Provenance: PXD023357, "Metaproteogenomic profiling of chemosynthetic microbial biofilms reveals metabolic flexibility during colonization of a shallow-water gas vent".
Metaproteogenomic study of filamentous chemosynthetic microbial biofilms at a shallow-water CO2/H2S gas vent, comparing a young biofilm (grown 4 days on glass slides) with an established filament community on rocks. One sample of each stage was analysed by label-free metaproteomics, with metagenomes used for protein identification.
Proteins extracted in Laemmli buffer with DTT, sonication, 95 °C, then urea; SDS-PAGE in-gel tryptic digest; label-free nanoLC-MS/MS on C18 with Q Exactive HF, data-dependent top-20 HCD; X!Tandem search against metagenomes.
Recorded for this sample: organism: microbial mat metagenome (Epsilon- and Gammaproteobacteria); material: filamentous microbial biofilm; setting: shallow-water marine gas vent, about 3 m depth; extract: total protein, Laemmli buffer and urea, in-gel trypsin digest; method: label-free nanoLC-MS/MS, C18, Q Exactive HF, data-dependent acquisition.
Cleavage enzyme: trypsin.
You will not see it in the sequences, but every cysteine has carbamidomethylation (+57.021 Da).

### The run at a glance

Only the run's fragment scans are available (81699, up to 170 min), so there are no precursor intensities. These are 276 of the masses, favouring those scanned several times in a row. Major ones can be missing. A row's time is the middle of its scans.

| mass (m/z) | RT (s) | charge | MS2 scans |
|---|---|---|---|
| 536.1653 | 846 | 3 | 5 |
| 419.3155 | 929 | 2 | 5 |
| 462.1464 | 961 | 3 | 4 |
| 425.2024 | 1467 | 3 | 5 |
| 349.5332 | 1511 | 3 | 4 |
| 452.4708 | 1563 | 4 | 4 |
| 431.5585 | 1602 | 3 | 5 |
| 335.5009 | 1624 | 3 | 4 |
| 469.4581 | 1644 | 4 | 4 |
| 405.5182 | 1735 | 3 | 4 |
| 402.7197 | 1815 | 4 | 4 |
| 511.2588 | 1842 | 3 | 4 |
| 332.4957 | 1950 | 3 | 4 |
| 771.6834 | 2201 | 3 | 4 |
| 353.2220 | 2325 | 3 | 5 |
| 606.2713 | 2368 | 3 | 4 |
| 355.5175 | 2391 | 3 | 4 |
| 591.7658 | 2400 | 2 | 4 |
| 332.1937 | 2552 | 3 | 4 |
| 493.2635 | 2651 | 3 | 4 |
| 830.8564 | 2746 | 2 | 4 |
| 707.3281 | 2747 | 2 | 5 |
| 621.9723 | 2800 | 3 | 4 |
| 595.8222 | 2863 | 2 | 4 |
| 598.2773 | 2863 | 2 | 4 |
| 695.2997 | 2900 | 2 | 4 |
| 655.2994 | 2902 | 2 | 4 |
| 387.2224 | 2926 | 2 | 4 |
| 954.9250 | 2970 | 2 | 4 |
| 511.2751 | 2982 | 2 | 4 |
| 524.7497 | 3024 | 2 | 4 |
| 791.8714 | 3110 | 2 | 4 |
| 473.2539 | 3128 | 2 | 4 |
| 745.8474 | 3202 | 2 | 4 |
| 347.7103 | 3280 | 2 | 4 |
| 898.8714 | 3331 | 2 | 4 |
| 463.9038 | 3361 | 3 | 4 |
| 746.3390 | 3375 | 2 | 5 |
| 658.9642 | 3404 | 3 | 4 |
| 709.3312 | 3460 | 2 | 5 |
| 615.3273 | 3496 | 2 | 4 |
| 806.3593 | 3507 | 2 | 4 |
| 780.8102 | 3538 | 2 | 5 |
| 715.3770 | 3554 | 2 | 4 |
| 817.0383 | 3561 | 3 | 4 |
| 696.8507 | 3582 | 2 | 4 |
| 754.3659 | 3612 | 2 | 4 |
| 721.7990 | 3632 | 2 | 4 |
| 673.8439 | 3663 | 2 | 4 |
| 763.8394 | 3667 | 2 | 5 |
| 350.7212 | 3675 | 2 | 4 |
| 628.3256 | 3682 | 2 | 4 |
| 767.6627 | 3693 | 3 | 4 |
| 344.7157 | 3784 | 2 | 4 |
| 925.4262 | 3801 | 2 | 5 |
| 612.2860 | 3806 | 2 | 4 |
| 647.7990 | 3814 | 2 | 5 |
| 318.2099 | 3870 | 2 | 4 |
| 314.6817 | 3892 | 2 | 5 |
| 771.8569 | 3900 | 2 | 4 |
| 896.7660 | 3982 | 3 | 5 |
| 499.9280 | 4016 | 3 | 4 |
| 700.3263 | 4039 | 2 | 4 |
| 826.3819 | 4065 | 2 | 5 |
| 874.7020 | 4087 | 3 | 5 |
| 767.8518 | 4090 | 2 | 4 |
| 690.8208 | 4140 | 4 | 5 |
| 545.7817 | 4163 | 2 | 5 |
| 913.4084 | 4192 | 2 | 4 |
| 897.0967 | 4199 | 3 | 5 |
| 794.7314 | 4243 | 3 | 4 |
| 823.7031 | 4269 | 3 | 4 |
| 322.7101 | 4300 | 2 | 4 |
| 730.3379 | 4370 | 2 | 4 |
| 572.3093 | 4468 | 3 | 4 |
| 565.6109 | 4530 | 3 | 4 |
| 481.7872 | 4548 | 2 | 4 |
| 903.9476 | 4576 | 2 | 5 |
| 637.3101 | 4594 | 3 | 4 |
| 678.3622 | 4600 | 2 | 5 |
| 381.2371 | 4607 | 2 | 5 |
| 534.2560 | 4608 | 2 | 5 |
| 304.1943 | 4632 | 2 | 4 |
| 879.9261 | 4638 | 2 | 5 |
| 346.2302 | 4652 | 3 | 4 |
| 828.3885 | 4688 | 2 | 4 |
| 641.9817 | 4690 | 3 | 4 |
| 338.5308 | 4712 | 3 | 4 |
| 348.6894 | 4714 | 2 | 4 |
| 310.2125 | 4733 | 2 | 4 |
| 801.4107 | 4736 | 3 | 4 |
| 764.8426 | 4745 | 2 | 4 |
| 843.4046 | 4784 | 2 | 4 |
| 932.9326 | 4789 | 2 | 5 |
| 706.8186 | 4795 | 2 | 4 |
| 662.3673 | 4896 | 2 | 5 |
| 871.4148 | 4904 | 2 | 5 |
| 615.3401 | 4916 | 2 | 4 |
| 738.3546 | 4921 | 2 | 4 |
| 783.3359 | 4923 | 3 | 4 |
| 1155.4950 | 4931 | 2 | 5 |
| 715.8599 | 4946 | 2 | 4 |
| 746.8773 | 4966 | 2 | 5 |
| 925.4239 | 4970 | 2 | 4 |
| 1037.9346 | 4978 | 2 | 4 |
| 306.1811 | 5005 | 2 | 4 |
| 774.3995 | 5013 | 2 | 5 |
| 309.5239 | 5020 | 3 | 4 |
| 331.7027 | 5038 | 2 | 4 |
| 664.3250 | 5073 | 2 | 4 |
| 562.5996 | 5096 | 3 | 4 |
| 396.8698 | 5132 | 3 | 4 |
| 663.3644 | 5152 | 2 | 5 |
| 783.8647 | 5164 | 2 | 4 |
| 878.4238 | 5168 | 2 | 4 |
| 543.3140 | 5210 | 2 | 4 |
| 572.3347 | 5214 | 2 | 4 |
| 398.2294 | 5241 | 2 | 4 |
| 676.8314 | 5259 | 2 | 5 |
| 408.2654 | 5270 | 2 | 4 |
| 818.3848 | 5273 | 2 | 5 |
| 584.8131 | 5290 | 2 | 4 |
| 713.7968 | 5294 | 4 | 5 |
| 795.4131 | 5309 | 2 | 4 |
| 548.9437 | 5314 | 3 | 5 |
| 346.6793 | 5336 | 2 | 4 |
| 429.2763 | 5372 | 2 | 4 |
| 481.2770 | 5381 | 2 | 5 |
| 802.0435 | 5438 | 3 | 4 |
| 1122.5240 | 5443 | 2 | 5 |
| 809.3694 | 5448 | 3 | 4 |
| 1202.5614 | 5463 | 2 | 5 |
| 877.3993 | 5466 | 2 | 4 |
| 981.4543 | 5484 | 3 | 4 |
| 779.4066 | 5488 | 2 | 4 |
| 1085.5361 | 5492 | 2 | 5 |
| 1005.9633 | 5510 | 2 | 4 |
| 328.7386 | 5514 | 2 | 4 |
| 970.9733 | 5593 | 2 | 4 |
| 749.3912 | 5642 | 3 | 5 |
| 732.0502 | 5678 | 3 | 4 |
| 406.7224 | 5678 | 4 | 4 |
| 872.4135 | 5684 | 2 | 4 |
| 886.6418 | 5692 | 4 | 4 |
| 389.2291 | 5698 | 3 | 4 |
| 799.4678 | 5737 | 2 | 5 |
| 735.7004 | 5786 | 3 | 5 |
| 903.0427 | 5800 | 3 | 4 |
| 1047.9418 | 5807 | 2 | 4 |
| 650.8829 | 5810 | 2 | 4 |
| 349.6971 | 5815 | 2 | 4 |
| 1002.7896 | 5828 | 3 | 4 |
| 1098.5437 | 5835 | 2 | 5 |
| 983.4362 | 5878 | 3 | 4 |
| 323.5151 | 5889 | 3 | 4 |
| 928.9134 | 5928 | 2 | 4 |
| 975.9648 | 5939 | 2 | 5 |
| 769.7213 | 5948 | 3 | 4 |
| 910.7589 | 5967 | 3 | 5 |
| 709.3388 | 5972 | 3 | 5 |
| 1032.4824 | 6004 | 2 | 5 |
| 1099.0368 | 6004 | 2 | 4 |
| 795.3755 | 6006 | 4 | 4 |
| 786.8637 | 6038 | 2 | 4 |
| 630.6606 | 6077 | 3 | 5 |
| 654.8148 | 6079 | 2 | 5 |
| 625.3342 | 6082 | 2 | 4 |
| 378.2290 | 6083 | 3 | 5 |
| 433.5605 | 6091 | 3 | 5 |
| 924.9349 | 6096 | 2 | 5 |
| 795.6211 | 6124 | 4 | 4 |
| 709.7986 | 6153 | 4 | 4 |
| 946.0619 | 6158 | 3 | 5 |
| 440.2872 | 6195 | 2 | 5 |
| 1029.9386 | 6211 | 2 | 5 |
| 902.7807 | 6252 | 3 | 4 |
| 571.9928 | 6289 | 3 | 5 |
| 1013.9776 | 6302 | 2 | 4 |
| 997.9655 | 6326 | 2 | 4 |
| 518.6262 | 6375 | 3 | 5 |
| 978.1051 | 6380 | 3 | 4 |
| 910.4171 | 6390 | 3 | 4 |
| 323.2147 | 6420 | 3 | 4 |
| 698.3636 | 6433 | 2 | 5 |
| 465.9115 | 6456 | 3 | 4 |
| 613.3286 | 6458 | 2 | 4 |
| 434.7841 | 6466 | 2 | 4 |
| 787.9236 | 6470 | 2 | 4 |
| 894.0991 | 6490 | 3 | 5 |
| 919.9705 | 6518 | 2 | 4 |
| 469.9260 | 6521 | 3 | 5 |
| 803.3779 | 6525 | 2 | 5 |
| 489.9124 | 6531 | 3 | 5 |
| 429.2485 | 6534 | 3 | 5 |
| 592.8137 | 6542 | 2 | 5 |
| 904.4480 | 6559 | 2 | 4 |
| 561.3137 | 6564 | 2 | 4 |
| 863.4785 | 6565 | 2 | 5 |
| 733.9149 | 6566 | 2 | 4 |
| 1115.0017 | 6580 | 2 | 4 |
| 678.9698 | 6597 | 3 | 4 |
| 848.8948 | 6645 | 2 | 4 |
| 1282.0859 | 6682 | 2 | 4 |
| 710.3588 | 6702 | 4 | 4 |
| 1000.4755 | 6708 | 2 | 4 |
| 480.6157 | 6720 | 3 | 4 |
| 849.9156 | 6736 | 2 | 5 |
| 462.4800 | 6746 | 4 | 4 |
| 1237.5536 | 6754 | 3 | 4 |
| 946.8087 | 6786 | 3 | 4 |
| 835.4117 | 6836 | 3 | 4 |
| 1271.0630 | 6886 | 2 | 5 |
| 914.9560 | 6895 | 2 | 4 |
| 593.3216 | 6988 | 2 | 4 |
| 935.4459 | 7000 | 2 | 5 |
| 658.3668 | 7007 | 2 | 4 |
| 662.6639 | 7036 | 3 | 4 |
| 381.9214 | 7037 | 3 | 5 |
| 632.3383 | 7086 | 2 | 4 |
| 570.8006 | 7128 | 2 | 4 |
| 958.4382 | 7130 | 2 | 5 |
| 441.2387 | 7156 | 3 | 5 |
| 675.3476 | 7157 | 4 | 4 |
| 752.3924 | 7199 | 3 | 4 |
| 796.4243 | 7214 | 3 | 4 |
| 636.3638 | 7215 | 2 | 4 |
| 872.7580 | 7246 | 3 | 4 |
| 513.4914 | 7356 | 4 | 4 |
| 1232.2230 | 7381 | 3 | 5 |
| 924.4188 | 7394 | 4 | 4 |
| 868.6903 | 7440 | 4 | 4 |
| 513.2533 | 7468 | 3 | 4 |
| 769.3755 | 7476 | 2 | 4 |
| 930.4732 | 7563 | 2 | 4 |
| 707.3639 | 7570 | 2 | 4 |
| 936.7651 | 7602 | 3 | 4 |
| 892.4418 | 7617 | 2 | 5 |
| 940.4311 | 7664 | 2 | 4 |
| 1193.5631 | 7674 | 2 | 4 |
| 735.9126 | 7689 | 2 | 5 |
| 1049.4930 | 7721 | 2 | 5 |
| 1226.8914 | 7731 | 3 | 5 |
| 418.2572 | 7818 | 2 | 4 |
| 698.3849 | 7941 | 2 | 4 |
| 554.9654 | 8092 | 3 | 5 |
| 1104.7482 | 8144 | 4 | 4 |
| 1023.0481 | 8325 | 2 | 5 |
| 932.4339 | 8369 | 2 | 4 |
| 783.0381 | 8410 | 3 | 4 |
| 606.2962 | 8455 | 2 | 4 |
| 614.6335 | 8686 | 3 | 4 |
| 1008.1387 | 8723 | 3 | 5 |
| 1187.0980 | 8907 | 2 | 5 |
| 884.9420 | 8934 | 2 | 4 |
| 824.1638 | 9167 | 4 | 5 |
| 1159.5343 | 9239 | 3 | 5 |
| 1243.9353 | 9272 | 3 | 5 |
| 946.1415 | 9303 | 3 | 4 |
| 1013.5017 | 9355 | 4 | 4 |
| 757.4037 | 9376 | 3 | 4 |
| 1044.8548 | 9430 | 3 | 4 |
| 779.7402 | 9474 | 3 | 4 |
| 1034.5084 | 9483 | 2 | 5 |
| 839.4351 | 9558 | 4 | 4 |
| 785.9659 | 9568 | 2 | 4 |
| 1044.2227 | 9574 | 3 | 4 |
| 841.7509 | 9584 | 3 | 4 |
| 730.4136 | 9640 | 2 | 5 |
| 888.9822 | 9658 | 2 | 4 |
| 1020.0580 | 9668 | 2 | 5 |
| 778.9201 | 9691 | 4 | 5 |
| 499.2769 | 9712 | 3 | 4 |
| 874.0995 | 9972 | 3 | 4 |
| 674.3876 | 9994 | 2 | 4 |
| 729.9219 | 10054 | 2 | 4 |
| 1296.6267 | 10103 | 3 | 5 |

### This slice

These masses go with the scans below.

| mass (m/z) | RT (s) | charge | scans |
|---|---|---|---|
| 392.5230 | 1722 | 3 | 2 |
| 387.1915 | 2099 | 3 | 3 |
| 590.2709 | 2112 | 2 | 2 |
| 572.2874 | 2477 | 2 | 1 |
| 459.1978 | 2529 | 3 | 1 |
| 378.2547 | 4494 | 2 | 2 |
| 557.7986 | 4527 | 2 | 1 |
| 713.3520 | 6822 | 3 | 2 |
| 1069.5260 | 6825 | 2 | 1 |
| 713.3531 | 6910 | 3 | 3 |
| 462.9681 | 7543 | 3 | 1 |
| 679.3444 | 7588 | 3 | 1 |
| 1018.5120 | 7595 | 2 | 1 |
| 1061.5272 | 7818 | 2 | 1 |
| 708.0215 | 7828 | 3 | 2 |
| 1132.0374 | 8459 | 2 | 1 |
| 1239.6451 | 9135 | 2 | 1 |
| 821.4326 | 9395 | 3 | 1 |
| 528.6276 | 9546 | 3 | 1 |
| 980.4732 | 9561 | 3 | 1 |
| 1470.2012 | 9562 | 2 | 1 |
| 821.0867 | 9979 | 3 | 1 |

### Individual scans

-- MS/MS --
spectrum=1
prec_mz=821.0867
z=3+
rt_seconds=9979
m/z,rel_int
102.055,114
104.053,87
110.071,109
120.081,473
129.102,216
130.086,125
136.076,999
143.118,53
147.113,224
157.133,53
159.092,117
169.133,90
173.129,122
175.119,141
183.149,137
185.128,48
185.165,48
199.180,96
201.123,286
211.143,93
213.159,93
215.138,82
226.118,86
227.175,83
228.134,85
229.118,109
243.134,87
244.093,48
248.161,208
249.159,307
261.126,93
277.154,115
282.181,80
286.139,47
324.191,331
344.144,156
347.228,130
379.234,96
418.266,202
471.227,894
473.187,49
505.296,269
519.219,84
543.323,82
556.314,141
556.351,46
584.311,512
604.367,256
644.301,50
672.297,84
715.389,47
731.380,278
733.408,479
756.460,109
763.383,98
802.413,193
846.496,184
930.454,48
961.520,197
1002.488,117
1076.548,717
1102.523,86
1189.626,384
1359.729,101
Assigned peaks: 147.113 (y1 +K); 248.161 (y2 +T); 347.228 (y3 +V); 418.266 (y4 +A); 505.296 (y5 +S); 604.367 (y6 +V); 733.408 (y7 +E); 846.496 (y8 +I); 961.520 (y9 +D); 1076.548 (y10 +D); 1189.626 (y11 +L); 1359.729 (y13 +GL); 324.191 (b3 +(pyro)-QVI); 471.227 (b4 +M(ox)); 584.311 (b5 +I); 731.380 (b6 +F); 802.413 (b7 +A); 1102.523 (b10 +GNE); 129.102 (y1-H2O); 130.086 (y1-NH3); 201.123 (y4-NH3^2); 556.314 (a5); 185.165 (internal VI-CO); 199.180 (internal LL-CO); 213.159 (internal VI); 215.138 (internal IE-CO); 227.175 (internal LL); 229.118 (internal LD); 243.134 (internal IE); 244.093 (internal NE); 261.126 (internal IM(ox)); 344.144 (internal LDD); 473.187 (internal DDIE); 102.055 (imm E); 104.053 (imm M); 120.081 (imm F)
Interpretation: (pyro)-QVIM(ox)IFAGNEGLLDDIEVSAVTK
ID confidence: confident

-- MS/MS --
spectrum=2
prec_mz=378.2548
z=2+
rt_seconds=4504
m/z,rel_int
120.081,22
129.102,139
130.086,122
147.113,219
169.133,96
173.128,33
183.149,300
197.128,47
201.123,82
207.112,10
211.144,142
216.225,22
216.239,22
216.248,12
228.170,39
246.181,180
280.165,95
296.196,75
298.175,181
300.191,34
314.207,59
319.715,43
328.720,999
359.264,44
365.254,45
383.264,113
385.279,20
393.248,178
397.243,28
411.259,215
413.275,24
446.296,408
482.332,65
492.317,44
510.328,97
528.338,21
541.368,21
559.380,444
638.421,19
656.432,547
Assigned peaks: 147.113 (y1 +K); 246.181 (y2 +V); 359.264 (y3 +L); 446.296 (y4 +S); 559.380 (y5 +L); 656.432 (y6 +P); 328.720 (y6^2); 197.128 (b2 +VP); 397.243 (b4 +LS); 510.328 (b5 +L); 129.102 (y1-H2O); 130.086 (y1-NH3); 228.170 (y2-H2O); 541.368 (y5-H2O); 638.421 (y6-H2O); 319.715 (y6-H2O^2); 492.317 (b5-H2O); 169.133 (a2); 482.332 (a5); 173.128 (internal LS-CO); 183.149 (internal PL-CO); 201.123 (internal LS); 211.144 (internal PL); 280.165 (internal PLS-H2O); 296.196 (internal LSL-H2O); 298.175 (internal PLS); 300.191 (internal SLV); 314.207 (internal LSL); 411.259 (internal PLSL); 413.275 (internal LSLV)
Interpretation: VPLSLVK
ID confidence: possible
Not ruled out: VPISLVK [possible]
I/L variants: identical fragment masses.

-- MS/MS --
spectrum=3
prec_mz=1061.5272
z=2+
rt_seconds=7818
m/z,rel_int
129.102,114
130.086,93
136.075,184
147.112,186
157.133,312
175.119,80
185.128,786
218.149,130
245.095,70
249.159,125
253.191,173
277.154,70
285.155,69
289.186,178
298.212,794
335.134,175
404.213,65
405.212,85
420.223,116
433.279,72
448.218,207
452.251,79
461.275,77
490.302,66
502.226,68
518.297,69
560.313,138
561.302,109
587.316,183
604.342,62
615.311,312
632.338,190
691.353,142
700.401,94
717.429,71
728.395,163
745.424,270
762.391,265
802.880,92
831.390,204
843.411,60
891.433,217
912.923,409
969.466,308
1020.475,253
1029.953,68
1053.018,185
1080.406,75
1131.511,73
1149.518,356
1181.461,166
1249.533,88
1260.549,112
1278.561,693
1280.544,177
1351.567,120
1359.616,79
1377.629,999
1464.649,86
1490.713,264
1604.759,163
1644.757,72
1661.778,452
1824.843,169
Assigned peaks: 147.112 (y1 +K); 218.149 (y2 +A); 289.186 (y3 +A); 404.213 (y4 +D); 560.313 (y5 +R); 691.353 (y6 +M); 762.391 (y7 +A); 891.433 (y8 +E); 1020.475 (y9 +E); 1149.518 (y10 +E); 1278.561 (y11 +E); 1377.629 (y12 +V); 1490.713 (y13 +I); 1604.759 (y14 +N); 802.880 (y14^2); 1661.778 (y15 +G); 831.390 (y15^2); 1824.843 (y16 +Y); 912.923 (y16^2); 969.466 (y17^2 +L); 185.128 (b2 +AL); 298.212 (b3 +L); 461.275 (b4 +Y); 518.297 (b5 +G); 632.338 (b6 +N); 745.424 (b7 +I); 129.102 (y1-H2O); 130.086 (y1-NH3); 502.226 (y9-NH3^2); 1131.511 (y10-H2O); 1260.549 (y11-H2O); 1359.616 (y12-H2O); 1644.757 (y15-NH3); 615.311 (b6-NH3); 728.395 (b7-NH3); 157.133 (a2); 433.279 (a4); 490.302 (a5); 604.342 (a6); 717.429 (a7); 1053.018 (parent-NH3^2); 249.159 (internal LY-CO); 277.154 (internal LY); 285.155 (internal GNI); 335.134 (internal YGN); 448.218 (internal LYGN); 136.075 (imm Y)
Interpretation: ALLYGNIVEEEEAMRDAAK
ID confidence: confident

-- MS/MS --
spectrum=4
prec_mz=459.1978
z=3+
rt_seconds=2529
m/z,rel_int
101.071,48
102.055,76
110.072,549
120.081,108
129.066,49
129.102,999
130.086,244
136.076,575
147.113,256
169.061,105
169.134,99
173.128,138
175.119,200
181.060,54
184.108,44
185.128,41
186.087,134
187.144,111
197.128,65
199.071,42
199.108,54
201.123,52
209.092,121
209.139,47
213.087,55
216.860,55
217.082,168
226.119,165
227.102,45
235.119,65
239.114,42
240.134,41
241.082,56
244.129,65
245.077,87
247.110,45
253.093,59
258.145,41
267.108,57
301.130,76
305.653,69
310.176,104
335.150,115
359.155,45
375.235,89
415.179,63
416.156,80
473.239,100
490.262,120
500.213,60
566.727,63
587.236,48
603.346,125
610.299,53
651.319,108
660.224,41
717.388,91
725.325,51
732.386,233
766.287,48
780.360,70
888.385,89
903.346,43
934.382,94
Assigned peaks: no ion series assigned
Interpretation: unassigned

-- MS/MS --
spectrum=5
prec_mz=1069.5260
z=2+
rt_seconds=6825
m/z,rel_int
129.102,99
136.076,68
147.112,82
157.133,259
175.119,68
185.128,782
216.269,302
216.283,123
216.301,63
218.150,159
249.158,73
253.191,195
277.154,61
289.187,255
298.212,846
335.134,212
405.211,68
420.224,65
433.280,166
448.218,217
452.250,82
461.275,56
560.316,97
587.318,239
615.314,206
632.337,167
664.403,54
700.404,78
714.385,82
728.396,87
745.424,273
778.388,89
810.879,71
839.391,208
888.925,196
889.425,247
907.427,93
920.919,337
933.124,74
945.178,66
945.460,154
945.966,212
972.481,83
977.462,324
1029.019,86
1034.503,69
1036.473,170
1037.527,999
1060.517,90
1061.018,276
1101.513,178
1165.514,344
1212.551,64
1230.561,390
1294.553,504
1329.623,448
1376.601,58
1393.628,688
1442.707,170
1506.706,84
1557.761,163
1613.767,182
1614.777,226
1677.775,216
Compared with scan 3, the neutral mass is about 16.00 Da heavier. Recurring here: that scan's b3, b4, b6, b7, y1, y2, y3 and y5. Moved by the same mass: that scan's y7 to 778.388, y8 to 907.427, y9 to 1036.473, y10 to 1165.514, y11 to 1294.553.
Assigned peaks: 147.112 (y1 +K); 218.150 (y2 +A); 289.187 (y3 +A); 560.316 (y5 +RD); 778.388 (y7 +AM(ox)); 907.427 (y8 +E); 1036.473 (y9 +E); 1165.514 (y10 +E); 1294.553 (y11 +E); 1393.628 (y12 +V); 1506.706 (y13 +I); 810.879 (y14^2 +N); 1677.775 (y15 +G); 839.391 (y15^2); 920.919 (y16^2 +Y); 977.462 (y17^2 +L); 185.128 (b2 +AL); 298.212 (b3 +L); 461.275 (b4 +Y); 632.337 (b6 +GN); 745.424 (b7 +I); 129.102 (y1-H2O); 714.385 (y7-CH4SO); 889.425 (y8-H2O); 1101.513 (y10-CH4SO); 1230.561 (y11-CH4SO); 1329.623 (y12-CH4SO); 1376.601 (y12-NH3); 1442.707 (y13-CH4SO); 1613.767 (y15-CH4SO); 888.925 (y16-CH4SO^2); 945.460 (y17-CH4SO^2); 615.314 (b6-NH3); 728.396 (b7-NH3); 157.133 (a2); 433.280 (a4); 1037.527 (parent-CH4SO^2); 1060.517 (parent-H2O^2); 1061.018 (parent-NH3^2); 249.158 (internal LY-CO); 277.154 (internal LY); 335.134 (internal YGN); 448.218 (internal LYGN); 136.076 (imm Y); 945.966 (y17-CH4SO^2 M+1); 1614.777 (y15-CH4SO M+1)
Interpretation: ALLYGNIVEEEEAM(ox)RDAAK
ID confidence: confident

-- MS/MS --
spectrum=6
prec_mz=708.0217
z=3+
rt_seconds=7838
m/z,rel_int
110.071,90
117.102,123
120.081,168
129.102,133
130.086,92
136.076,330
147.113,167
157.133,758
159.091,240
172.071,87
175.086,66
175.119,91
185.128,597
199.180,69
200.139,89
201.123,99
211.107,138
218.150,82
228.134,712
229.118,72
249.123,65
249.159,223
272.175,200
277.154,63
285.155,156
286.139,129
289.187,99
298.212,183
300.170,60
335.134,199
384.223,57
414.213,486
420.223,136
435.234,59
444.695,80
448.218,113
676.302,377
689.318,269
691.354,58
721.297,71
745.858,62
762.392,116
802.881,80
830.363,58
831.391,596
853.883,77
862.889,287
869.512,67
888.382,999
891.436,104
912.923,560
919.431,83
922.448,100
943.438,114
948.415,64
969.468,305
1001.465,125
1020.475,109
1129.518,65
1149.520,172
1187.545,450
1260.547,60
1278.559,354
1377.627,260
The same neutral mass as scan 3, in a different charge state and at about the same time. Recurring here: that scan's y9, y10, y11, y12, y14^2, y15^2, y16^2 and y17^2.
Assigned peaks: 147.113 (y1 +K); 218.150 (y2 +A); 289.187 (y3 +A); 691.354 (y6 +MRD); 762.392 (y7 +A); 891.436 (y8 +E); 1020.475 (y9 +E); 1149.520 (y10 +E); 1278.559 (y11 +E); 1377.627 (y12 +V); 689.318 (y12^2); 745.858 (y13^2 +I); 802.881 (y14^2 +N); 831.391 (y15^2 +G); 912.923 (y16^2 +Y); 969.468 (y17^2 +L); 185.128 (b2 +AL); 298.212 (b3 +L); 129.102 (y1-H2O); 130.086 (y1-NH3); 200.139 (y2-H2O); 201.123 (y2-NH3); 1260.547 (y11-H2O); 157.133 (a2); 172.071 (internal GN); 211.107 (internal VE-H2O); 228.134 (internal NI); 229.118 (internal VE); 249.159 (internal LY-CO); 277.154 (internal LY); 285.155 (internal GNI); 335.134 (internal YGN); 384.223 (internal GNIV); 448.218 (internal LYGN); 136.076 (imm Y)
Interpretation: ALLYGNIVEEEEAMRDAAK
ID confidence: confident

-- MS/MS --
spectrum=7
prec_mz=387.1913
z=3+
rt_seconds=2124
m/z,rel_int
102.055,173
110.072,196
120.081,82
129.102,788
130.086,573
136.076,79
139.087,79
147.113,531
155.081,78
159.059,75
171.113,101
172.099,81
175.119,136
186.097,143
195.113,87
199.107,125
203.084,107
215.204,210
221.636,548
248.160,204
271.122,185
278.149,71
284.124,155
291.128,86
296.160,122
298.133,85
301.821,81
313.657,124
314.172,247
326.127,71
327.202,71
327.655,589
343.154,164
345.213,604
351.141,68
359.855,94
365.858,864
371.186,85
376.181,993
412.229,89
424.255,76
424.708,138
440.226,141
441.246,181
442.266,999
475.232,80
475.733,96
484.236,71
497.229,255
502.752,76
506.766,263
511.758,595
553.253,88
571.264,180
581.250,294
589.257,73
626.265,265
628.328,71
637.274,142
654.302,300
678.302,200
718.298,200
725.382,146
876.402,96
Assigned peaks: 147.113 (y1 +K); 248.160 (y2 +T); 345.213 (y3 +P); 442.266 (y4 +P); 221.636 (y4^2); 628.328 (y6 +GE); 725.382 (y7 +P); 441.246 (y8^2 +R); 506.766 (y9^2 +M); 589.257 (b5); 718.298 (b6 +E); 129.102 (y1-H2O); 130.086 (y1-NH3); 327.202 (y3-H2O); 424.255 (y4-H2O); 371.186 (b3-CH4SO); 654.302 (b6-CH4SO); 351.141 (b6-NH3^2); 365.858 (parent-CH4SO^3); 278.149 (internal PPT-H2O); 284.124 (internal PGE); 296.160 (internal PPT); 440.226 (internal RPGE); 102.055 (imm E)
Interpretation: M(ox)MRPGEPPTK
ID confidence: probable
Not ruled out: MM(ox)RPGEPPTK [unlikely]
Positional isomers that this scan does not fully resolve.

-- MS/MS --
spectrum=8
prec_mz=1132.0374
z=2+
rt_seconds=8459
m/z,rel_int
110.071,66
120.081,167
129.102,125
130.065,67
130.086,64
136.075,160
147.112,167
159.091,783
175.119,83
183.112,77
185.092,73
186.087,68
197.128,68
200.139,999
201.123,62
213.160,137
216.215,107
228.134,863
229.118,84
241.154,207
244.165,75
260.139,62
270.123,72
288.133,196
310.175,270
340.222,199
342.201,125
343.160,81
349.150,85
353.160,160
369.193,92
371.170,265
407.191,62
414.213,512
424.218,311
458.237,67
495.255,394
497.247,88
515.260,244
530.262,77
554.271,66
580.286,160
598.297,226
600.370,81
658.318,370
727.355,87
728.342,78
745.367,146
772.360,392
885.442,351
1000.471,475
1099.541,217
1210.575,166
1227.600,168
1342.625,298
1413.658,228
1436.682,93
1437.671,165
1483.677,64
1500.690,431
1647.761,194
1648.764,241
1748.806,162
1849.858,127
Assigned peaks: 147.112 (y1 +K); 310.175 (y2 +Y); 424.218 (y3 +N); 495.255 (y4 +A); 658.318 (y5 +Y); 772.360 (y6 +N); 885.442 (y7 +L); 1000.471 (y8 +D); 1099.541 (y9 +V); 1227.600 (y10 +Q); 1342.625 (y11 +D); 1413.658 (y12 +A); 1500.690 (y13 +S); 1647.761 (y14 +F); 1748.806 (y15 +T); 1849.858 (y16 +T); 228.134 (b2 +NI); 414.213 (b3 +W); 515.260 (b4 +T); 129.102 (y1-H2O); 130.086 (y1-NH3); 407.191 (y3-NH3); 1210.575 (y10-NH3); 1483.677 (y13-NH3); 497.247 (b4-H2O); 598.297 (b5-H2O); 745.367 (b6-H2O); 200.139 (a2); 186.087 (internal AN); 201.123 (internal DL-CO); 229.118 (internal DL); 260.139 (internal WT-CO); 270.123 (internal WT-H2O); 288.133 (internal WT); 343.160 (internal DQV); 349.150 (internal NYA); 120.081 (imm F); 136.075 (imm Y); 159.091 (imm W); 1648.764 (y14 M+1)
Interpretation: NIWTTFSADQVDLNYANYK
ID confidence: confident

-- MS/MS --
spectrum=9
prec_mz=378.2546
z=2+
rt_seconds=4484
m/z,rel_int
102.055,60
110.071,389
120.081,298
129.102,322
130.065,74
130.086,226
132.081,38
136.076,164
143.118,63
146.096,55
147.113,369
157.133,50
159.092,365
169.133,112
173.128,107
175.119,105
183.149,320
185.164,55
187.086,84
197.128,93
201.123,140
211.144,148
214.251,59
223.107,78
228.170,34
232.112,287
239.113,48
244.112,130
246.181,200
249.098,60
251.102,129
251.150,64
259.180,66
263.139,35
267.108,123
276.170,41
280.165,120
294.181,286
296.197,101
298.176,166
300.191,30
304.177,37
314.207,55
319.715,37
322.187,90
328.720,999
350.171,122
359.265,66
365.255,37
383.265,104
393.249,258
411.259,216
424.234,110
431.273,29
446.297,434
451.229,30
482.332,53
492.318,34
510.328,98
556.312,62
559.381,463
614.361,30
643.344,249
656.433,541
Assigned peaks: 147.113 (y1 +K); 246.181 (y2 +V); 359.265 (y3 +L); 446.297 (y4 +S); 559.381 (y5 +L); 656.433 (y6 +P); 328.720 (y6^2); 197.128 (b2 +VP); 510.328 (b5 +LSL); 129.102 (y1-H2O); 130.086 (y1-NH3); 228.170 (y2-H2O); 319.715 (y6-H2O^2); 492.318 (b5-H2O); 169.133 (a2); 482.332 (a5); 280.165 (internal PLS-H2O); 296.197 (internal LSL-H2O); 298.176 (internal PLS); 300.191 (internal SLV); 314.207 (internal LSL); 411.259 (internal PLSL)
Interpretation: VPLSLVK
ID confidence: possible
Not ruled out: VPISLVK [possible]
I/L variants: identical fragment masses.

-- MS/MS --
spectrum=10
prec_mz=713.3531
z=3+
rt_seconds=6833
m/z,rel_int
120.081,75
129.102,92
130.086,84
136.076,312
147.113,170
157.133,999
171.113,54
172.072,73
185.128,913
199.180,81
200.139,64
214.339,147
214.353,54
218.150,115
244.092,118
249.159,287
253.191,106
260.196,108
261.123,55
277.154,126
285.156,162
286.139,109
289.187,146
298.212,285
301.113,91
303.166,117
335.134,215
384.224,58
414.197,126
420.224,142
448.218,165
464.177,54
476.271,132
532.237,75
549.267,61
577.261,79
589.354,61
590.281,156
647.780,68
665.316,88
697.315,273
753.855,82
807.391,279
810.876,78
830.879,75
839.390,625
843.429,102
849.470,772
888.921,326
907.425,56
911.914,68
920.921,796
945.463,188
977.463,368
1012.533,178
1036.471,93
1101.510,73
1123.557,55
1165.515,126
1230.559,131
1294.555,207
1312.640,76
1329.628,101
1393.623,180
Same neutral mass as scan 5, at another charge and at about the same time. Shared peaks include that scan's y9, y10, y11, y12, y14^2, y15^2, y16^2 and y17^2.
Assigned peaks: 147.113 (y1 +K); 218.150 (y2 +A); 289.187 (y3 +A); 907.425 (y8); 1036.471 (y9 +E); 1165.515 (y10 +E); 1294.555 (y11 +E); 647.780 (y11^2); 1393.623 (y12 +V); 697.315 (y12^2); 753.855 (y13^2 +I); 810.876 (y14^2 +N); 839.390 (y15^2 +G); 920.921 (y16^2 +Y); 977.463 (y17^2 +L); 185.128 (b2 +AL); 298.212 (b3 +L); 129.102 (y1-H2O); 130.086 (y1-NH3); 200.139 (y2-H2O); 843.429 (y8-CH4SO); 1101.510 (y10-CH4SO); 1230.559 (y11-CH4SO); 1329.628 (y12-CH4SO); 665.316 (y12-CH4SO^2); 807.391 (y15-CH4SO^2); 830.879 (y15-NH3^2); 888.921 (y16-CH4SO^2); 911.914 (y16-H2O^2); 945.463 (y17-CH4SO^2); 157.133 (a2); 172.072 (internal GN); 249.159 (internal LY-CO); 277.154 (internal LY); 285.156 (internal GNI); 335.134 (internal YGN); 384.224 (internal GNIV); 448.218 (internal LYGN); 136.076 (imm Y)
Interpretation: ALLYGNIVEEEEAM(ox)RDAAK
ID confidence: confident

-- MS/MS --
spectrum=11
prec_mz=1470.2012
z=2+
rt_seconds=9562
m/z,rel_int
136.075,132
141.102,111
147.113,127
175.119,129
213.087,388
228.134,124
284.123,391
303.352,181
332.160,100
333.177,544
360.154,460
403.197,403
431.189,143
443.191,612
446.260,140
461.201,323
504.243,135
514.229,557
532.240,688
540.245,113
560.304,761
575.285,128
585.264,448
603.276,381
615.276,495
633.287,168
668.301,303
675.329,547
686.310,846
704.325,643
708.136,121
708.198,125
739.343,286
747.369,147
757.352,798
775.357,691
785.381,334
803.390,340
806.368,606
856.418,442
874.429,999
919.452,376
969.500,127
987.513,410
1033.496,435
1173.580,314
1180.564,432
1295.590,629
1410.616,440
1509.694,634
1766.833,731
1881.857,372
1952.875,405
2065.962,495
Assigned peaks: 147.113 (y1 +K); 333.177 (y3 +GE); 446.260 (y4 +L); 560.304 (y5 +N); 675.329 (y6 +D); 1952.875 (y17); 213.087 (b2 +PD); 360.154 (b3 +F); 461.201 (b4 +T); 532.240 (b5 +A); 633.287 (b6 +T); 704.325 (b7 +A); 803.390 (b8 +V); 987.513 (b10 +LA); 443.191 (b4-H2O); 514.229 (b5-H2O); 615.276 (b6-H2O); 686.310 (b7-H2O); 785.381 (b8-H2O); 969.500 (b10-H2O); 332.160 (a3); 504.243 (a5); 228.134 (internal NL)
Interpretation: PDFTATAVLADGQIVEDFNLM(ox)DNLGEK
ID confidence: probable
Not ruled out: PDFTATAVALDGQIVEDFNLM(ox)DNLGEK [unlikely]
The peaks leave doubt about the order of one residue pair.

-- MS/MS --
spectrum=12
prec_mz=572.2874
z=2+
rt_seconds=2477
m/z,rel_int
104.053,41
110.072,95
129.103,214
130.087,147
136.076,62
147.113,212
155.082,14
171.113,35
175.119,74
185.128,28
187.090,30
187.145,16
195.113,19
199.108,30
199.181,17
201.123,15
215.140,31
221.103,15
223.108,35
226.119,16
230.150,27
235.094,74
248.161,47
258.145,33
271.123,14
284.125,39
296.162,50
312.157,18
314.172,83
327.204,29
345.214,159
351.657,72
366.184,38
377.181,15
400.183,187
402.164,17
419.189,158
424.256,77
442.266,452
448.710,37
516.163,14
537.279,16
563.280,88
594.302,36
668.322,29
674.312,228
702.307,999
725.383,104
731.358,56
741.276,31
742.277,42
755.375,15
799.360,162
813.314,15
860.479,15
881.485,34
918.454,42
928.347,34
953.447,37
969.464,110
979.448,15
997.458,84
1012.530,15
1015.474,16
Relative to scan 7, this peptide measures about 15.99 Da lighter. Recurring here: that scan's y1, y2, y3, y4 and y7. Shifted by that mass: scan 7's b6 to 702.307.
Assigned peaks: 147.113 (y1 +K); 248.161 (y2 +T); 345.214 (y3 +P); 442.266 (y4 +P); 725.383 (y7 +PGE); 881.485 (y8 +R); 1012.530 (y9 +M); 419.189 (b3 +MMR); 702.307 (b6 +PGE); 351.657 (b6^2); 799.360 (b7 +P); 400.183 (b7^2); 448.710 (b8^2 +P); 997.458 (b9 +T); 129.103 (y1-H2O); 130.087 (y1-NH3); 230.150 (y2-H2O); 327.204 (y3-H2O); 424.256 (y4-H2O); 402.164 (b3-NH3); 979.448 (b9-H2O); 235.094 (a2); 674.312 (a6); 969.464 (a9); 563.280 (parent-H2O^2); 155.082 (internal PG); 171.113 (internal PT-CO); 195.113 (internal PP); 199.108 (internal PT); 284.125 (internal PGE); 296.162 (internal PPT); 104.053 (imm M)
Interpretation: MMRPGEPPTK
ID confidence: confident

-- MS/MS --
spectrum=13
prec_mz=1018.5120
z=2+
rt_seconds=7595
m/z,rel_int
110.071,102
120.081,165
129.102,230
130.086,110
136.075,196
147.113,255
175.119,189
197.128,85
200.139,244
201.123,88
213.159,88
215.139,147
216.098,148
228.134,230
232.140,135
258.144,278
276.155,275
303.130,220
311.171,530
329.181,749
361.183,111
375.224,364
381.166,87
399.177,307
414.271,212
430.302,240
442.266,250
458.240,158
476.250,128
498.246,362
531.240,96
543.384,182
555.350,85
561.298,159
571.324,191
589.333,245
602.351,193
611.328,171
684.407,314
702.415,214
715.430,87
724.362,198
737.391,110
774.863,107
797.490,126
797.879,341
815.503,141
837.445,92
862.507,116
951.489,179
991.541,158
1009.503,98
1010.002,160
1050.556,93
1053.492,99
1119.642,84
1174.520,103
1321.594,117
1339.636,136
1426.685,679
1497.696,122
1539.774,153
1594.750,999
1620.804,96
Assigned peaks: 147.113 (y1 +K); 276.155 (y2 +E); 375.224 (y3 +V); 602.351 (y5 +NI); 715.430 (y6 +I); 862.507 (y7 +F); 991.541 (y8 +E); 1119.642 (y9 +K); 1620.804 (y13); 303.130 (b3 +STN); 531.240 (b5 +LD); 1174.520 (b10); 1321.594 (b11 +F); 774.863 (b13^2 +IN); 129.102 (y1-H2O); 130.086 (y1-NH3); 258.144 (y2-H2O); 1009.503 (parent-H2O^2); 1010.002 (parent-NH3^2); 311.171 (internal TNL-H2O); 329.181 (internal TNL); 120.081 (imm F)
Interpretation: STNLDEEQKEFINIVEK
ID confidence: confident

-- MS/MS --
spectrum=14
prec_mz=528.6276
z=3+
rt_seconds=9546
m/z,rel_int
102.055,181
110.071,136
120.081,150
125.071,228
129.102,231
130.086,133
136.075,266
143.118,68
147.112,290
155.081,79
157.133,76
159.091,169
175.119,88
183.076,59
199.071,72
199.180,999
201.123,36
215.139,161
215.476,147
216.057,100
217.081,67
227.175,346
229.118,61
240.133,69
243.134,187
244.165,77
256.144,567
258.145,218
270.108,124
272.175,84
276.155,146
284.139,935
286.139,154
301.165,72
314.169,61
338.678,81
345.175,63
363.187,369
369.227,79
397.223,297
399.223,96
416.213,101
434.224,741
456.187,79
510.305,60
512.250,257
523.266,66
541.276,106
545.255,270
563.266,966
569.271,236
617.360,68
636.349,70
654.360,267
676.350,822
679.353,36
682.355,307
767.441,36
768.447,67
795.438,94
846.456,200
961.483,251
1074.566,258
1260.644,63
Assigned peaks: 147.112 (y1 +K); 276.155 (y2 +E); 363.187 (y3 +S); 434.224 (y4 +A); 563.266 (y5 +E); 676.350 (y6 +L); 338.678 (y6^2); 846.456 (y8 +GL); 961.483 (y9 +D); 1074.566 (y10 +I); 1260.644 (y11 +W); 679.353 (y12^2 +P); 227.175 (b2 +LL); 510.305 (b4 +PW); 795.438 (b7 +IDG); 129.102 (y1-H2O); 130.086 (y1-NH3); 258.145 (y2-H2O); 345.175 (y3-H2O); 416.213 (y4-H2O); 545.255 (y5-H2O); 199.180 (a2); 767.441 (a7); 199.071 (internal SE-H2O); 201.123 (internal ID-CO); 215.139 (internal LE-CO); 217.081 (internal SE); 229.118 (internal ID); 243.134 (internal LE); 256.144 (internal PW-CO); 284.139 (internal PW); 286.139 (internal IDG); 314.169 (internal LEA); 397.223 (internal LPW); 399.223 (internal IDGL); 512.250 (internal PWID); 569.271 (internal PWIDG); 682.355 (internal PWIDGL); 102.055 (imm E); 159.091 (imm W)
Interpretation: LLPWIDGLLEASEK
ID confidence: confident

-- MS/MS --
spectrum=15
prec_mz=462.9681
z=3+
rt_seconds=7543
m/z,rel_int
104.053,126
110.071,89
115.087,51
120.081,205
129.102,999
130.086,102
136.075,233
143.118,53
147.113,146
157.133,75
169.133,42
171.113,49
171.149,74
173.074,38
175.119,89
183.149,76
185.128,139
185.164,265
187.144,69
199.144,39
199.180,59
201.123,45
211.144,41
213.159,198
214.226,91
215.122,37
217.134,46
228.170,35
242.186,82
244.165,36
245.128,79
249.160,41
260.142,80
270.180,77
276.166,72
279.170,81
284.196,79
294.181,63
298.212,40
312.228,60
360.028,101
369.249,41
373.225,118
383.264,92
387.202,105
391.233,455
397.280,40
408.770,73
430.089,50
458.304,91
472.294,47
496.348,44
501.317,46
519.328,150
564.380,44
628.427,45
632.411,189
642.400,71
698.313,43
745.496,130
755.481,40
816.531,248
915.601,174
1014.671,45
Assigned peaks: 147.113 (y1 +K); 294.181 (y2 +F); 391.233 (y3 +P); 519.328 (y4 +K); 632.411 (y5 +I); 745.496 (y6 +I); 816.531 (y7 +A); 408.770 (y7^2); 915.601 (y8 +V); 458.304 (y8^2); 1014.671 (y9 +V); 564.380 (y10^2 +L); 628.427 (y11^2 +K); 260.142 (b2 +MK); 373.225 (b3 +L); 472.294 (b4 +V); 642.400 (b6 +VA); 755.481 (b7 +I); 129.102 (y1-H2O); 130.086 (y1-NH3); 501.317 (y4-H2O); 270.180 (internal VVA); 284.196 (internal VAI); 298.212 (internal AII); 312.228 (internal LVV); 383.264 (internal LVVA); 397.280 (internal VAII); 104.053 (imm M); 120.081 (imm F)
Interpretation: MKLVVAIIKPFK
ID confidence: confident

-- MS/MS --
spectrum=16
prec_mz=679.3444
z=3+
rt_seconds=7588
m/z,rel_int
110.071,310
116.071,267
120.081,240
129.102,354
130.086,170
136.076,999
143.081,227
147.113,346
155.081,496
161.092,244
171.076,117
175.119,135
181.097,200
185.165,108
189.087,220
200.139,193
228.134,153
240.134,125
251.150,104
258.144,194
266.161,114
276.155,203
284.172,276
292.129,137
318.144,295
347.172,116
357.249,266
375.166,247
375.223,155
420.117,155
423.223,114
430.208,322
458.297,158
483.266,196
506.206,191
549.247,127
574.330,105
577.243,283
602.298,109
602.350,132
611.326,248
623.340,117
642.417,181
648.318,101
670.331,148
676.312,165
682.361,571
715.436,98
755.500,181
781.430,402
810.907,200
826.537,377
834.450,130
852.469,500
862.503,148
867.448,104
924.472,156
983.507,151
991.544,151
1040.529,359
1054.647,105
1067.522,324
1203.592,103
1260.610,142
Same neutral mass as scan 13, at another charge and at about the same time. Shared peaks include that scan's y1, y2, y3, y5, y6, y7 and y8.
Assigned peaks: 147.113 (y1 +K); 276.155 (y2 +E); 375.223 (y3 +V); 602.350 (y5 +NI); 715.436 (y6 +I); 862.503 (y7 +F); 991.544 (y8 +E); 810.907 (y13^2); 867.448 (y14^2 +L); 924.472 (y15^2 +N); 189.087 (b2 +ST); 129.102 (y1-H2O); 130.086 (y1-NH3); 258.144 (y2-H2O); 171.076 (b2-H2O); 161.092 (a2); 120.081 (imm F)
Interpretation: STNLDEEQKEFINIVEK
ID confidence: confident

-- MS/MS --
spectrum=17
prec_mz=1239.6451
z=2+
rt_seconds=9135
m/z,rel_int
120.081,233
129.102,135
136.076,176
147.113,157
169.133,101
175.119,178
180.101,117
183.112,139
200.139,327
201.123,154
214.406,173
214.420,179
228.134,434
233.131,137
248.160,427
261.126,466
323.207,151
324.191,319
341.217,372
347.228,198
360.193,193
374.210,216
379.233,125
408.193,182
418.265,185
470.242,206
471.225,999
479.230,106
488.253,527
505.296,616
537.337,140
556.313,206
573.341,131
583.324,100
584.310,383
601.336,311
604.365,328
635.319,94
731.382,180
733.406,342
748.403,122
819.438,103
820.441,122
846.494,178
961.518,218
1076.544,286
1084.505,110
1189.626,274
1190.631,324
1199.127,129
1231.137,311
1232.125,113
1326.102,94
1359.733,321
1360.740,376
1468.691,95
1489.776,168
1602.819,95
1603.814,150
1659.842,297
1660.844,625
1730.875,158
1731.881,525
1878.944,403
Compared with scan 1, this peptide measures about 17.04 Da heavier. Recurring here: that scan's y5, y6, y7, y8, y9, y10, y11 and y13. Shifted by that mass: that scan's b4 to 488.253, b5 to 601.336, b6 to 748.403, b7 to 819.438.
Assigned peaks: 147.113 (y1 +K); 248.160 (y2 +T); 347.228 (y3 +V); 418.265 (y4 +A); 505.296 (y5 +S); 604.365 (y6 +V); 733.406 (y7 +E); 846.494 (y8 +I); 961.518 (y9 +D); 1076.544 (y10 +D); 1189.626 (y11 +L); 1359.733 (y13 +GL); 1602.819 (y15 +NE); 1659.842 (y16 +G); 1730.875 (y17 +A); 228.134 (b2 +QV); 341.217 (b3 +I); 488.253 (b4 +M(ox)); 601.336 (b5 +I); 748.403 (b6 +F); 819.438 (b7 +A); 129.102 (y1-H2O); 323.207 (b3-H2O); 324.191 (b3-NH3); 470.242 (b4-H2O); 471.225 (b4-NH3); 537.337 (b5-CH4SO); 583.324 (b5-H2O); 584.310 (b5-NH3); 731.382 (b6-NH3); 200.139 (a2); 573.341 (a5); 1231.137 (parent-NH3^2); 183.112 (internal VT-H2O); 201.123 (internal VT); 233.131 (internal IM(ox)-CO); 261.126 (internal IM(ox)); 360.193 (internal VIM(ox)); 374.210 (internal IM(ox)I); 408.193 (internal M(ox)IF); 479.230 (internal M(ox)IFA); 120.081 (imm F); 1190.631 (y11 M+1); 1360.740 (y13 M+1); 1603.814 (y15 M+1)
Interpretation: QVIM(ox)IFAGNEGLLDDIEVSAVTK
ID confidence: confident

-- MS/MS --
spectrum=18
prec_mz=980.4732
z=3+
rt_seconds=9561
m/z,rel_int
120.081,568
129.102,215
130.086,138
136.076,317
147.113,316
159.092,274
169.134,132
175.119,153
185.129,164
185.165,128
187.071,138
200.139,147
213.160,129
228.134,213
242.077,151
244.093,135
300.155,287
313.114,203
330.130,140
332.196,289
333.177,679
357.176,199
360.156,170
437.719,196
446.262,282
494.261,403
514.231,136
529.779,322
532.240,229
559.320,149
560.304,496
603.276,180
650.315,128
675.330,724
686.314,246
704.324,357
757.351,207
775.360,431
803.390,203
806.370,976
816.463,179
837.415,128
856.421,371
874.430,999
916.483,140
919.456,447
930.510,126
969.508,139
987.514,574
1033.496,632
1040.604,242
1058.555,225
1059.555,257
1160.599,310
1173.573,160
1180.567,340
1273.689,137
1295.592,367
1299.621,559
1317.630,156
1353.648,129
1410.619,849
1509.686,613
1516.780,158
Same neutral mass as scan 11, in a different charge state and at about the same time. Shared peaks include that scan's b7, b8, b10, y1, y3, y4, y5 and y6.
Assigned peaks: 147.113 (y1 +K); 333.177 (y3 +GE); 446.262 (y4 +L); 560.304 (y5 +N); 675.330 (y6 +D); 360.156 (b3 +PDF); 532.240 (b5 +TA); 704.324 (b7 +TA); 803.390 (b8 +V); 916.483 (b9 +L); 987.514 (b10 +A); 129.102 (y1-H2O); 130.086 (y1-NH3); 514.231 (b5-H2O); 686.314 (b7-H2O); 969.508 (b10-H2O); 244.093 (internal ADG); 300.155 (internal LAD); 357.176 (internal LADG); 120.081 (imm F)
Interpretation: PDFTATAVLADGQIVEDFNLM(ox)DNLGEK
ID confidence: probable

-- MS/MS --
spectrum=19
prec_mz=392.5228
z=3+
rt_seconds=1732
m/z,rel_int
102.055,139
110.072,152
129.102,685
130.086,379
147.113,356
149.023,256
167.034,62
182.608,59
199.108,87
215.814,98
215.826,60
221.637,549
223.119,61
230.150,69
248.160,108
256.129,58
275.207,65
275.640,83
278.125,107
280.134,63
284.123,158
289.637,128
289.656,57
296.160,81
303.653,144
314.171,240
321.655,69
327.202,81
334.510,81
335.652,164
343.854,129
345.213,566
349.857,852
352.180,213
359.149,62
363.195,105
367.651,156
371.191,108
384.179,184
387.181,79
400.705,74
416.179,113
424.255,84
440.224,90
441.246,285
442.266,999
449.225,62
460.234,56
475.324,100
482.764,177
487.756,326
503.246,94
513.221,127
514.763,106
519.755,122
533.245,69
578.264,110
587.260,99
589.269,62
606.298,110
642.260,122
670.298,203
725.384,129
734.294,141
Compared with scan 7, this peptide measures about 15.99 Da heavier. Shared peaks include that scan's y1, y2, y3, y4, y4^2, y7 and y8^2. Moved by the same mass, divided by the ion's charge: scan 7's b6 to 734.294, y9^2 to 514.763.
Assigned peaks: 147.113 (y1 +K); 248.160 (y2 +T); 345.213 (y3 +P); 442.266 (y4 +P); 221.637 (y4^2); 725.384 (y7 +PGE); 363.195 (y7^2); 441.246 (y8^2 +R); 514.763 (y9^2 +M(ox)); 734.294 (b6); 367.651 (b6^2); 416.179 (b7^2 +P); 129.102 (y1-H2O); 130.086 (y1-NH3); 230.150 (y2-H2O); 327.202 (y3-H2O); 424.255 (y4-H2O); 482.764 (y9-CH4SO^2); 387.181 (b3-CH4SO); 670.298 (b6-CH4SO); 371.191 (parent-CH4SO^3); 284.123 (internal PGE); 296.160 (internal PPT); 440.224 (internal RPGE); 102.055 (imm E)
Interpretation: M(ox)M(ox)RPGEPPTK
ID confidence: confident

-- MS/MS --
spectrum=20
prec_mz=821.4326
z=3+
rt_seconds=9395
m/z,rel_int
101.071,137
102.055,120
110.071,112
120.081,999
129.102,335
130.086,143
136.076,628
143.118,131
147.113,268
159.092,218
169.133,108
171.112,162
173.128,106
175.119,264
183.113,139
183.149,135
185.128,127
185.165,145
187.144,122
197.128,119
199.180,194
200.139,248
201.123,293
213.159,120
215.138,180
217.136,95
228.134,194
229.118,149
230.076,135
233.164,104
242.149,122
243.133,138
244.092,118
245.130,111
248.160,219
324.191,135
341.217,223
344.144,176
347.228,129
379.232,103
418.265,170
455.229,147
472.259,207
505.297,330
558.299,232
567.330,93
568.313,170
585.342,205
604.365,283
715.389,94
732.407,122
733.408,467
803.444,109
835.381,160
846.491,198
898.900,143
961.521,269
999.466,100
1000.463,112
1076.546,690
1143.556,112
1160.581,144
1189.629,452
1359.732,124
Against scan 17, this peptide measures about 16.00 Da lighter. The peaks in common include that scan's y5, y6, y7, y8, y9, y10, y11 and y13. Shifted by that mass: scan 17's b4 to 472.259, b5 to 585.342, b6 to 732.407, b7 to 803.444.
Assigned peaks: 147.113 (y1 +K); 248.160 (y2 +T); 347.228 (y3 +V); 418.265 (y4 +A); 505.297 (y5 +S); 604.365 (y6 +V); 733.408 (y7 +E); 846.491 (y8 +I); 961.521 (y9 +D); 1076.546 (y10 +D); 1189.629 (y11 +L); 1359.732 (y13 +GL); 228.134 (b2 +QV); 341.217 (b3 +I); 472.259 (b4 +M); 585.342 (b5 +I); 732.407 (b6 +F); 803.444 (b7 +A); 1160.581 (b11); 129.102 (y1-H2O); 130.086 (y1-NH3); 201.123 (y4-NH3^2); 324.191 (b3-NH3); 455.229 (b4-NH3); 567.330 (b5-H2O); 568.313 (b5-NH3); 715.389 (b6-NH3); 1143.556 (b11-NH3); 101.071 (a1); 200.139 (a2); 143.118 (internal GL-CO); 171.112 (internal GL); 185.165 (internal VI-CO); 213.159 (internal VI); 215.138 (internal IE-CO); 217.136 (internal IM-CO); 229.118 (internal LD); 243.133 (internal IE); 244.092 (internal NE); 245.130 (internal IM); 344.144 (internal LDD); 102.055 (imm E); 120.081 (imm F)
Interpretation: QVIMIFAGNEGLLDDIEVSAVTK
ID confidence: confident

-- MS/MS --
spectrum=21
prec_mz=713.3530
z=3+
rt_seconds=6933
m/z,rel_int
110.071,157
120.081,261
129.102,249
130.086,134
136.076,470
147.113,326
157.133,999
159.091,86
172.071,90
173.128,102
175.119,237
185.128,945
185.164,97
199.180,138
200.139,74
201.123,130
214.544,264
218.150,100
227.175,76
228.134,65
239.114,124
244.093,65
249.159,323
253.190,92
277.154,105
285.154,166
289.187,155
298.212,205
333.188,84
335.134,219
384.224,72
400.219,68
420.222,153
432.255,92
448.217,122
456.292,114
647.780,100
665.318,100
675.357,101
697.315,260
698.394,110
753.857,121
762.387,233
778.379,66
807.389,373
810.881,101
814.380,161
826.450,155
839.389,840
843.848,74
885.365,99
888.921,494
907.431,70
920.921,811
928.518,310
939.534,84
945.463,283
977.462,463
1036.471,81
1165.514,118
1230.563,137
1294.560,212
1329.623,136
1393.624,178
Same neutral mass as scan 5, at another charge, but 2 min later. Recurring here: scan 5's y9, y10, y11, y12, y14^2, y15^2, y16^2 and y17^2.
Assigned peaks: 147.113 (y1 +K); 218.150 (y2 +A); 289.187 (y3 +A); 778.379 (y7); 907.431 (y8 +E); 1036.471 (y9 +E); 1165.514 (y10 +E); 1294.560 (y11 +E); 647.780 (y11^2); 1393.624 (y12 +V); 697.315 (y12^2); 753.857 (y13^2 +I); 810.881 (y14^2 +N); 839.389 (y15^2 +G); 920.921 (y16^2 +Y); 977.462 (y17^2 +L); 185.128 (b2 +AL); 298.212 (b3 +L); 129.102 (y1-H2O); 130.086 (y1-NH3); 200.139 (y2-H2O); 201.123 (y2-NH3); 1230.563 (y11-CH4SO); 1329.623 (y12-CH4SO); 665.318 (y12-CH4SO^2); 807.389 (y15-CH4SO^2); 888.921 (y16-CH4SO^2); 945.463 (y17-CH4SO^2); 157.133 (a2); 172.071 (internal GN); 199.180 (internal LL-CO); 227.175 (internal LL); 228.134 (internal NI); 249.159 (internal LY-CO); 277.154 (internal LY); 285.154 (internal GNI); 335.134 (internal YGN); 384.224 (internal GNIV); 448.217 (internal LYGN); 136.076 (imm Y)
Interpretation: ALLYGNIVEEEEAM(ox)RDAAK
ID confidence: confident

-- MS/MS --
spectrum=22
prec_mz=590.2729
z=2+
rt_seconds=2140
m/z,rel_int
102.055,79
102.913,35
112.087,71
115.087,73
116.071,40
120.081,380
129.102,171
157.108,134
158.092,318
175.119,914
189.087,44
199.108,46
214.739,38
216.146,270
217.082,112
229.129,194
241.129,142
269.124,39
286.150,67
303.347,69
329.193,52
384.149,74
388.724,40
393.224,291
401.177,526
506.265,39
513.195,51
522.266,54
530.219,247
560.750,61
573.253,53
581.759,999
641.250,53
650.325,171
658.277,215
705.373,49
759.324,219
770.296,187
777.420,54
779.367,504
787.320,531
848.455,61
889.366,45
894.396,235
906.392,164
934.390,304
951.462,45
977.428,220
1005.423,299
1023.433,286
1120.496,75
Assigned peaks: 175.119 (y1 +R); 393.224 (y3 +FA); 522.266 (y4 +E); 650.325 (y5 +Q); 779.367 (y6 +E); 894.396 (y7 +D); 1023.433 (y8 +E); 286.150 (b2 +RE); 401.177 (b3 +D); 530.219 (b4 +E); 658.277 (b5 +Q); 787.320 (b6 +E); 934.390 (b7 +F); 1005.423 (b8 +A); 157.108 (y1-H2O); 158.092 (y1-NH3); 229.129 (y2-NH3); 269.124 (b2-NH3); 384.149 (b3-NH3); 513.195 (b4-NH3); 641.250 (b5-NH3); 770.296 (b6-NH3); 759.324 (a6); 906.392 (a7); 977.428 (a8); 581.759 (parent-NH3^2); 102.055 (imm E); 112.087 (imm R-NH3); 120.081 (imm F)
Interpretation: REDEQEFAR
ID confidence: confident

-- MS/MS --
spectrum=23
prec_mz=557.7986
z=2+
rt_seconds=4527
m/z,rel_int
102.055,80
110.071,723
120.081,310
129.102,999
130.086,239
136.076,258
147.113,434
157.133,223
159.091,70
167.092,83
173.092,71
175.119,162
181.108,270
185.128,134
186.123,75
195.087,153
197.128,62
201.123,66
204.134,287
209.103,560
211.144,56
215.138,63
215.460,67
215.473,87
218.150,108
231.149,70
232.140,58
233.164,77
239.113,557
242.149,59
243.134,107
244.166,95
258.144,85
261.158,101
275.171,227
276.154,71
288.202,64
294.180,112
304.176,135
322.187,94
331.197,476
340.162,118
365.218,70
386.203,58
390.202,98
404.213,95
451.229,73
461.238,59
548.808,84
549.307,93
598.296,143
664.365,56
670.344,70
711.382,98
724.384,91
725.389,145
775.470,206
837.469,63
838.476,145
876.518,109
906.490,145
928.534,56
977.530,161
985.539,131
Assigned peaks: 147.113 (y1 +K); 204.134 (y2 +G); 275.171 (y3 +A); 404.213 (y4 +E); 664.365 (y6 +FL); 906.490 (y8 +IE); 977.530 (y9 +A); 209.103 (b2 +HA); 322.187 (b3 +I); 451.229 (b4 +E); 598.296 (b5 +F); 711.382 (b6 +L); 129.102 (y1-H2O); 130.086 (y1-NH3); 186.123 (y2-H2O); 258.144 (y3-NH3); 386.203 (y4-H2O); 304.176 (b3-H2O); 181.108 (a2); 157.133 (internal AI-CO); 185.128 (internal AI); 215.138 (internal IE-CO); 233.164 (internal FL-CO); 243.134 (internal IE); 261.158 (internal FL); 390.202 (internal IEF); 461.238 (internal AIEF); 102.055 (imm E); 110.071 (imm H); 120.081 (imm F)
Interpretation: HAIEFLEAGK
ID confidence: confident

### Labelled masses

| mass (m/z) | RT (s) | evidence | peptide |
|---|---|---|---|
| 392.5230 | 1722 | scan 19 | M(ox)M(ox)RPGEPPTK |
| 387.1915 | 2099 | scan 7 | M(ox)MRPGEPPTK (site uncertain) |
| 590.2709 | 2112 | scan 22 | REDEQEFAR |
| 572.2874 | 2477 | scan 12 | MMRPGEPPTK |
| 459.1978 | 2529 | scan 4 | unknown |
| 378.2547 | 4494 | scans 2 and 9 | VPLSLVK (I or L uncertain) |
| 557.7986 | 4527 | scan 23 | HAIEFLEAGK |
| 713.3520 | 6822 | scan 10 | ALLYGNIVEEEEAM(ox)RDAAK |
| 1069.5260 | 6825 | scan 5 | ALLYGNIVEEEEAM(ox)RDAAK |
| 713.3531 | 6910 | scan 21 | ALLYGNIVEEEEAM(ox)RDAAK |
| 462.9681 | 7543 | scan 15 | MKLVVAIIKPFK |
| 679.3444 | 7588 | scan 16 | STNLDEEQKEFINIVEK |
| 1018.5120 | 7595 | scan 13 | STNLDEEQKEFINIVEK |
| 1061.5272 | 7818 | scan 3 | ALLYGNIVEEEEAMRDAAK |
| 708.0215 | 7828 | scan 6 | ALLYGNIVEEEEAMRDAAK |
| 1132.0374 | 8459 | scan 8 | NIWTTFSADQVDLNYANYK |
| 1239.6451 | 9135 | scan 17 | QVIM(ox)IFAGNEGLLDDIEVSAVTK |
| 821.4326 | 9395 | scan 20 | QVIMIFAGNEGLLDDIEVSAVTK |
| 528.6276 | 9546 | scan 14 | LLPWIDGLLEASEK |
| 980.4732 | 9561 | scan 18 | PDFTATAVLADGQIVEDFNLM(ox)DNLGEK |
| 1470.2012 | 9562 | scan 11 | PDFTATAVLADGQIVEDFNLM(ox)DNLGEK |
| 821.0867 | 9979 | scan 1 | (pyro)-QVIM(ox)IFAGNEGLLDDIEVSAVTK |